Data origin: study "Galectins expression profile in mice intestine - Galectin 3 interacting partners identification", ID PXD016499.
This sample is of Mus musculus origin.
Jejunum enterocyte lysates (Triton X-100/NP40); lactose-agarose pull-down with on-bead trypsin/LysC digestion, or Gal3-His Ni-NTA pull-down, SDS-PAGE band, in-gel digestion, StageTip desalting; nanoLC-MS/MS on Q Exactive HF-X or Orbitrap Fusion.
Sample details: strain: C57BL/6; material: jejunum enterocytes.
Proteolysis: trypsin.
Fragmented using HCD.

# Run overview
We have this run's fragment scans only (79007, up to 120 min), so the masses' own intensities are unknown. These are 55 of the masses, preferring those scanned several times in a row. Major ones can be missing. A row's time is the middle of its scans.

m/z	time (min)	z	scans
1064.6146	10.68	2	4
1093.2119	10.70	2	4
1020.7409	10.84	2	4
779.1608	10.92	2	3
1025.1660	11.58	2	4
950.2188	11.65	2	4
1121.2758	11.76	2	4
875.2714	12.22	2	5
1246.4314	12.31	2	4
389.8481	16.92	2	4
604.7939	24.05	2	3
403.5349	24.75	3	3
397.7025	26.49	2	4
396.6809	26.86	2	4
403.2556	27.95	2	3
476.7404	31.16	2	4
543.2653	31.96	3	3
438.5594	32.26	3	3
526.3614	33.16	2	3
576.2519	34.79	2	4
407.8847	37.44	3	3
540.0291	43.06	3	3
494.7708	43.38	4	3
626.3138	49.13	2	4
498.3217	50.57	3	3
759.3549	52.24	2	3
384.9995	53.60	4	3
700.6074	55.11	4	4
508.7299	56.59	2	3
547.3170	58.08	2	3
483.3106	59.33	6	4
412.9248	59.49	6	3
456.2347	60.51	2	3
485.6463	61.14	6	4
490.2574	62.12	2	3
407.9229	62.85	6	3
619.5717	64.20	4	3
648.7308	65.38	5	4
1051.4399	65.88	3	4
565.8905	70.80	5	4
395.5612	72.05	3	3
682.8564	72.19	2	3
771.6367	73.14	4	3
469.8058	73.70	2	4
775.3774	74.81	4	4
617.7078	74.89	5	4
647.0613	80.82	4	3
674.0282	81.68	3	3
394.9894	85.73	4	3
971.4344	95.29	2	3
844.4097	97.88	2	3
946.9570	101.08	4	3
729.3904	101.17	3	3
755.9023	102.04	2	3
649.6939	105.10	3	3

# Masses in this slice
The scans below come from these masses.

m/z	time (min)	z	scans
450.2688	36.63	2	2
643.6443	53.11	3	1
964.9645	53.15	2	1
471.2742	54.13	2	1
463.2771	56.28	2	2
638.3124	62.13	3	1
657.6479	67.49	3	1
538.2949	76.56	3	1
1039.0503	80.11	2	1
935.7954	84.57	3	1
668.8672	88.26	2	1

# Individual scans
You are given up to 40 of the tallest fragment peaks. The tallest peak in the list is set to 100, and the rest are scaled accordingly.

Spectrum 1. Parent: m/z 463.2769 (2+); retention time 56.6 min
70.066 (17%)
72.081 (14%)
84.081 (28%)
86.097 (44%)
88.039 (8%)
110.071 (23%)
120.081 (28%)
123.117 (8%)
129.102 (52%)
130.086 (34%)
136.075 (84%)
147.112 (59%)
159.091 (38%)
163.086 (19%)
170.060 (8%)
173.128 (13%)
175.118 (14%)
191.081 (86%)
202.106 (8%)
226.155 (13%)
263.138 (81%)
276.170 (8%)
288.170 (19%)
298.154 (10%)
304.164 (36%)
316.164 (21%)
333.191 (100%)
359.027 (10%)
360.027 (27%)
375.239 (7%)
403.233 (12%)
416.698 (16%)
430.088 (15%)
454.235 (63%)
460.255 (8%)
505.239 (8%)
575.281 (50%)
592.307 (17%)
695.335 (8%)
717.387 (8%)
Peak assignments: none made
Best candidate: no reliable match

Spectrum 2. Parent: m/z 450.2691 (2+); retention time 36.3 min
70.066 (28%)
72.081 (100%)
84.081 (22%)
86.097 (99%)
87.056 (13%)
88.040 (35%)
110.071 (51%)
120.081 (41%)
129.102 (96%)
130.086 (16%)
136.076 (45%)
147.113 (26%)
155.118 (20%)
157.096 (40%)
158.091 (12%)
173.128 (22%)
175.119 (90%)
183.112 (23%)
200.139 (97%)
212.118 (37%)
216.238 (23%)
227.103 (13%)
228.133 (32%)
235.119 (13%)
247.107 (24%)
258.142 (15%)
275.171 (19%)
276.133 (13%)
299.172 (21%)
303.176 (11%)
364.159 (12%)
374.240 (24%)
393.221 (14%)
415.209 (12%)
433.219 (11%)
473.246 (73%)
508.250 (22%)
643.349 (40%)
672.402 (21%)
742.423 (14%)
Peak assignments:
  147.113 y1 +K
  275.171 y2 +Q
  374.240 y3 +V
  672.402 y6 +NAI
  228.133 b2 +NL
  129.102 y1-H2O
  130.086 y1-NH3
  258.142 y2-NH3
  87.056 a1
  200.139 a2
  299.172 internal LNA
  72.081 imm V
  84.081 imm K-NH3
  86.097 imm L/I
Best candidate: NLNAIVQK, probability 95%

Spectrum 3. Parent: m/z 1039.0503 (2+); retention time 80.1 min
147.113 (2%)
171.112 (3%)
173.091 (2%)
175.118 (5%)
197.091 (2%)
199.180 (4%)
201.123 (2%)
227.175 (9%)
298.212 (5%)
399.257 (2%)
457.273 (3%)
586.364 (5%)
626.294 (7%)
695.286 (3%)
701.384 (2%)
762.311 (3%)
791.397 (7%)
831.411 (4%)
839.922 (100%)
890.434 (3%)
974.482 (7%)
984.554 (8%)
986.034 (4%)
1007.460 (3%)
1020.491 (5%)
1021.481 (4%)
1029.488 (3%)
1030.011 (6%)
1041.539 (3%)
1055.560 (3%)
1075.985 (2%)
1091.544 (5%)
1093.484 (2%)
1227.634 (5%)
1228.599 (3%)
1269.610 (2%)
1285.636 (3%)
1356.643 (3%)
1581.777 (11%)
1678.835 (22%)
Peak assignments:
  175.118 y1 +R
  586.364 y5
  701.384 y6 +D
  984.554 y9 +PSV
  1227.634 y11 +D(cam)A
  1581.777 y14 +PQE
  791.397 y14^2
  1678.835 y15 +P
  839.922 y15^2
  890.434 y16^2 +T
  227.175 b2 +IL
  298.212 b3 +A
  399.257 b4 +T
  831.411 y15-NH3^2
  199.180 a2
  173.091 internal AT
Best candidate: ILATPPQED(cam)APSVDIANIR, probability 70%

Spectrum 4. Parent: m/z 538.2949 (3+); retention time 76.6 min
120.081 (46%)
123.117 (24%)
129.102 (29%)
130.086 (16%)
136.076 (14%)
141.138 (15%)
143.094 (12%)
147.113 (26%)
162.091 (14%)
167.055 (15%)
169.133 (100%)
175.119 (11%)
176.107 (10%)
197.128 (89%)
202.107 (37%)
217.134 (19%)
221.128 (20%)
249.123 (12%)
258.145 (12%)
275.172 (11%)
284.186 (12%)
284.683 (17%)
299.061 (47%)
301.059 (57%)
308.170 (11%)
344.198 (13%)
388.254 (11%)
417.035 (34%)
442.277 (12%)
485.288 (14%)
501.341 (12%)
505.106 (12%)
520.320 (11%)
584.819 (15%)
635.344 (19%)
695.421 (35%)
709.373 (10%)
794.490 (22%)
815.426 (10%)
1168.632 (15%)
Peak assignments:
  147.113 y1 +K
  275.172 y2 +Q
  388.254 y3 +I
  501.341 y4 +L
  695.421 y6 +GH
  794.490 y7 +V
  1168.632 y11
  584.819 y11^2
  635.344 y12^2 +T
  197.128 b2 +(+26)-VA
  344.198 b3 +F
  129.102 y1-H2O
  130.086 y1-NH3
  258.145 y2-NH3
  169.133 a2
  221.128 internal FT-CO
  249.123 internal FT
  308.170 internal GHL
  120.081 imm F
Best candidate: (+26)-VAFTGSTEVGHLIQK, probability 85%

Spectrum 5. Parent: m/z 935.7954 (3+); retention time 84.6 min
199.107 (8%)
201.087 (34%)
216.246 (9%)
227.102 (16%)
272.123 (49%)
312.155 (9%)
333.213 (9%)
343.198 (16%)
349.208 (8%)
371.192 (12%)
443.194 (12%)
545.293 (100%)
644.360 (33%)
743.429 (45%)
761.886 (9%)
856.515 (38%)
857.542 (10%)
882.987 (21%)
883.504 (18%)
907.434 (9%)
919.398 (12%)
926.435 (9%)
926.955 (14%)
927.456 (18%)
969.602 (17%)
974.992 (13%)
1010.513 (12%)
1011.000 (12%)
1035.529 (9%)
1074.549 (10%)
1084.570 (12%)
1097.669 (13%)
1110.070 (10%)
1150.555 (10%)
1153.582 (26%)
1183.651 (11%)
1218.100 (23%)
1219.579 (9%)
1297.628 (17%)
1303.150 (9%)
Peak assignments:
  333.213 y3 +VSK
  545.293 y5 +PD
  644.360 y6 +V
  743.429 y7 +V
  856.515 y8 +I
  969.602 y9 +L
  1097.669 y11 +GA
  974.992 y18^2
  1010.513 y19^2 +A
  1074.549 y20^2 +Q
  1110.070 y21^2 +A
  1153.582 y22^2 +S
  1218.100 y23^2 +E
  1303.150 y25^2 +AV
  201.087 b2 +AE
  272.123 b3 +A
  371.192 b4 +V
  343.198 a4
  312.155 internal VPD
Best candidate: AEAVESAQAGDRC(cam)DFTGALIVVPDVSK, probability 99%

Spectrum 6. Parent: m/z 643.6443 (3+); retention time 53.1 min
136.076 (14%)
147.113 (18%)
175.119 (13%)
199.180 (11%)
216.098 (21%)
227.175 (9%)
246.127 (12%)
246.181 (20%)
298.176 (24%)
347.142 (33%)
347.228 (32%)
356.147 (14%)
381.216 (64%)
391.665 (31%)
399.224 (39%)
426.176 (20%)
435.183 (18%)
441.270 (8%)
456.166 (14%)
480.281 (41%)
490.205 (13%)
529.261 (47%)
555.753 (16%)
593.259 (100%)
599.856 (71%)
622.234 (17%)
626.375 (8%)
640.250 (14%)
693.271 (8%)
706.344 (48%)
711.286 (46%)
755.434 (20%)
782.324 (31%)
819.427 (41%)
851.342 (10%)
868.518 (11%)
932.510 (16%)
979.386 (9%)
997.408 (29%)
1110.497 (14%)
Peak assignments:
  147.113 y1 +K
  593.259 y5
  706.344 y6 +L
  819.427 y7 +I
  932.510 y8 +L
  456.166 b4
  640.250 b6 +PS
  711.286 b7 +A
  356.147 b7^2
  782.324 b8 +A
  391.665 b8^2
  435.183 b9^2 +S
  997.408 b10 +Q
  1110.497 b11 +L
  555.753 b11^2
  529.261 y5-CH4SO
  755.434 y7-CH4SO
  868.518 y8-CH4SO
  622.234 b6-H2O
  693.271 b7-H2O
  347.142 b7-H2O^2
  851.342 b9-H2O
  426.176 b9-H2O^2
  490.205 b10-H2O^2
  199.180 internal LI-CO
  216.098 internal SQ
  227.175 internal LI
Best candidate: HC(cam)ASPSAASQLILPDSM(ox)K, probability 99%

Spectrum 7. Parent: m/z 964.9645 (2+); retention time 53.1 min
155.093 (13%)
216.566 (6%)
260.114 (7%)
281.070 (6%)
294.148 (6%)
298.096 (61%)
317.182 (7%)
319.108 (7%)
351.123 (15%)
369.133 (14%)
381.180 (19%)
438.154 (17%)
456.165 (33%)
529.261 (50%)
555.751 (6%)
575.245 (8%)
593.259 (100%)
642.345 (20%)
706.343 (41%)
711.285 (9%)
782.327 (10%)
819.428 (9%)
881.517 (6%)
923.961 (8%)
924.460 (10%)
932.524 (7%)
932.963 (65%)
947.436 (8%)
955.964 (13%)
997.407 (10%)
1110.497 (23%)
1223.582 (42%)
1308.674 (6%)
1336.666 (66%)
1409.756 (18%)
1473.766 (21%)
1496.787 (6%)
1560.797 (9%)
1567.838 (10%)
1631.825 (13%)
Same neutral mass as scan 6, at another charge and at about the same time. Shared peaks include scan 6's b7, b8, b10, b11, b11^2, y5, y6 and y7.
Peak assignments:
  294.148 y2 +M(ox)K
  381.180 y3 +S
  593.259 y5 +PD
  706.343 y6 +L
  819.428 y7 +I
  1473.766 y14
  1560.797 y15 +S
  1631.825 y16 +A
  298.096 b2 +HC(cam)
  369.133 b3 +A
  456.165 b4 +S
  711.285 b7 +PSA
  782.327 b8 +A
  997.407 b10 +SQ
  1110.497 b11 +L
  555.751 b11^2
  1223.582 b12 +I
  1336.666 b13 +L
  317.182 y3-CH4SO
  529.261 y5-CH4SO
  575.245 y5-H2O
  642.345 y6-CH4SO
  1409.756 y14-CH4SO
  1496.787 y15-CH4SO
  1567.838 y16-CH4SO
  351.123 b3-H2O
  438.154 b4-H2O
  1308.674 a13
  932.963 precursor-CH4SO^2
  955.964 precursor-H2O^2
  319.108 internal C(cam)AS
Best candidate: HC(cam)ASPSAASQLILPDSM(ox)K, probability 99%

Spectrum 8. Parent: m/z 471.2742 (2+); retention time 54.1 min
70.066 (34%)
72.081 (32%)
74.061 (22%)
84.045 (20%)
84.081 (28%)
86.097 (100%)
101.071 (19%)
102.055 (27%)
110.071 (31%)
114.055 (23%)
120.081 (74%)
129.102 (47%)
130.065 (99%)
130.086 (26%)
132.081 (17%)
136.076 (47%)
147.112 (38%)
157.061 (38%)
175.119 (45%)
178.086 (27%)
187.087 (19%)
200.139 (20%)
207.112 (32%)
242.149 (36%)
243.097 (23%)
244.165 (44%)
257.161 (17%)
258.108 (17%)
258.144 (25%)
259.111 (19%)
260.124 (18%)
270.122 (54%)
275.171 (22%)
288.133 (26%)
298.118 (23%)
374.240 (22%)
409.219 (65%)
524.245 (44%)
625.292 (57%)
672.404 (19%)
Relative to scan 2, this peptide measures about 42.01 Da heavier. The peaks in common include scan 2's y1, y2, y3 and y6.
Peak assignments:
  147.112 y1 +K
  275.171 y2 +Q
  374.240 y3 +V
  244.165 y4^2 +I
  672.404 y6 +NA
  157.061 b1 +(ac)-N
  129.102 y1-H2O
  130.086 y1-NH3
  257.161 y2-H2O
  258.144 y2-NH3
  242.149 a2
  72.081 imm V
  84.045 imm Q-NH3
  84.081 imm K-NH3
  86.097 imm L/I
  101.071 imm Q
Best candidate: (ac)-NLNAIVQK, probability 90%

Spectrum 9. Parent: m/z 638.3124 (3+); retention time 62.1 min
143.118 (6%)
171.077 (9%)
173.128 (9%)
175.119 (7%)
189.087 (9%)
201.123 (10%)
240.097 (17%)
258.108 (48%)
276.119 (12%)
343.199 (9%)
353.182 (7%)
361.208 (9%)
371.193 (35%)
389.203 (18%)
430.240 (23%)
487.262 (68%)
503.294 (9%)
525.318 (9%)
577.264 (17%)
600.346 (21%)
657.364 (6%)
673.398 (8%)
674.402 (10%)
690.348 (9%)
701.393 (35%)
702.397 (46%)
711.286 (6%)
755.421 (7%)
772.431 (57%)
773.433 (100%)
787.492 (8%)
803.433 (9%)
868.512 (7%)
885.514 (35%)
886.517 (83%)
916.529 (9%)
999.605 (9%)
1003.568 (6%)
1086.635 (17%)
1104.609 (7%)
Relative to scan 6, the neutral mass is about 16.00 Da lighter. Shared peaks include that scan's b7. Shifted by that mass: that scan's y5 to 577.264, y6 to 690.348, y7 to 803.433.
Peak assignments:
  577.264 y5
  690.348 y6 +L
  803.433 y7 +I
  711.286 b7
Best candidate: HC(cam)ASPSAASQLILPDSMK, probability 90%

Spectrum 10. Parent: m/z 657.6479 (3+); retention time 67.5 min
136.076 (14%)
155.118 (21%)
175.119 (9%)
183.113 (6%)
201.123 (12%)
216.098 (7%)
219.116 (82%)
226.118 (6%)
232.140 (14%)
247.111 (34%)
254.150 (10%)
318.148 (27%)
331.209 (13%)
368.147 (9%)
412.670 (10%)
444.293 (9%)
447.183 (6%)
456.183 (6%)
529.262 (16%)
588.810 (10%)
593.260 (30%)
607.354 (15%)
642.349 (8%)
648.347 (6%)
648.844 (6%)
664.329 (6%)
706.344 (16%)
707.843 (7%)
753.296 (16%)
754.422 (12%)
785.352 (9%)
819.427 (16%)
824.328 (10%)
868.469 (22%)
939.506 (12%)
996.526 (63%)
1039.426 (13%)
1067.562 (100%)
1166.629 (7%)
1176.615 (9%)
Peak assignments:
  593.260 y5
  706.344 y6 +L
  819.427 y7 +I
  753.296 b7
  824.328 b8 +A
  412.670 b8^2
  456.183 b9^2 +S
  1039.426 b10 +Q
  529.262 y5-CH4SO
  642.349 y6-CH4SO
  368.147 b7-H2O^2
  447.183 b9-H2O^2
Best candidate: (ac)-HC(cam)ASPSAASQLILPDSM(ox)K, probability 35%

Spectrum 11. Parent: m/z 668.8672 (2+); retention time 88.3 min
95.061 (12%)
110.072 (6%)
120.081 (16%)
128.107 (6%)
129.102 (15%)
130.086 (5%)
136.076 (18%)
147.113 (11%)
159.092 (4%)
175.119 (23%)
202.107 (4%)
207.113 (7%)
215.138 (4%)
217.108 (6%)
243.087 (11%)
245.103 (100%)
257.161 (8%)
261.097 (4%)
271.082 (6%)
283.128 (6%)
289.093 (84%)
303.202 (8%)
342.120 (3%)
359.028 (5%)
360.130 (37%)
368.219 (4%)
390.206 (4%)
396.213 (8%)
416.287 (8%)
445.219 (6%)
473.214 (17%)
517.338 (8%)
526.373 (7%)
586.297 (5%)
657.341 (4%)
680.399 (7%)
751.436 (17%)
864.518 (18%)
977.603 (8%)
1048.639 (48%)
Peak assignments:
  147.113 y1 +K
  303.202 y3 +GV
  416.287 y4 +L
  517.338 y5 +T
  680.399 y6 +Y
  751.436 y7 +A
  864.518 y8 +L
  977.603 y9 +L
  1048.639 y10 +A
  289.093 b2 +E(na)H
  360.130 b3 +A
  473.214 b4 +L
  586.297 b5 +L
  657.341 b6 +A
  129.102 y1-H2O
  130.086 y1-NH3
  271.082 b2-H2O
  342.120 b3-H2O
  261.097 a2
  445.219 a4
  215.138 internal TL
  110.072 imm H
  136.076 imm Y
Best candidate: EHALLAYTLGVK with a sodium ion in place of a proton (+21.982 Da) (unlocalised), probability 90%

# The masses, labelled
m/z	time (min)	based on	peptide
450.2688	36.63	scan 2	NLNAIVQK
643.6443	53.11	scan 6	HC(cam)ASPSAASQLILPDSM(ox)K
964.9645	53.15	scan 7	HC(cam)ASPSAASQLILPDSM(ox)K
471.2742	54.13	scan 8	(ac)-NLNAIVQK
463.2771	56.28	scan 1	not assigned
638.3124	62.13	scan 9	HC(cam)ASPSAASQLILPDSMK
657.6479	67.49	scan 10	(ac)-HC(cam)ASPSAASQLILPDSM(ox)K (only a guess)
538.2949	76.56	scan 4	(+26)-VAFTGSTEVGHLIQK
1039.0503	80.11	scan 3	ILATPPQED(cam)APSVDIANIR (uncertain)
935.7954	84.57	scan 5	AEAVESAQAGDRC(cam)DFTGALIVVPDVSK
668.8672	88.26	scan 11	EHALLAYTLGVK with a sodium ion in place of a proton (+21.982 Da); the site is not settled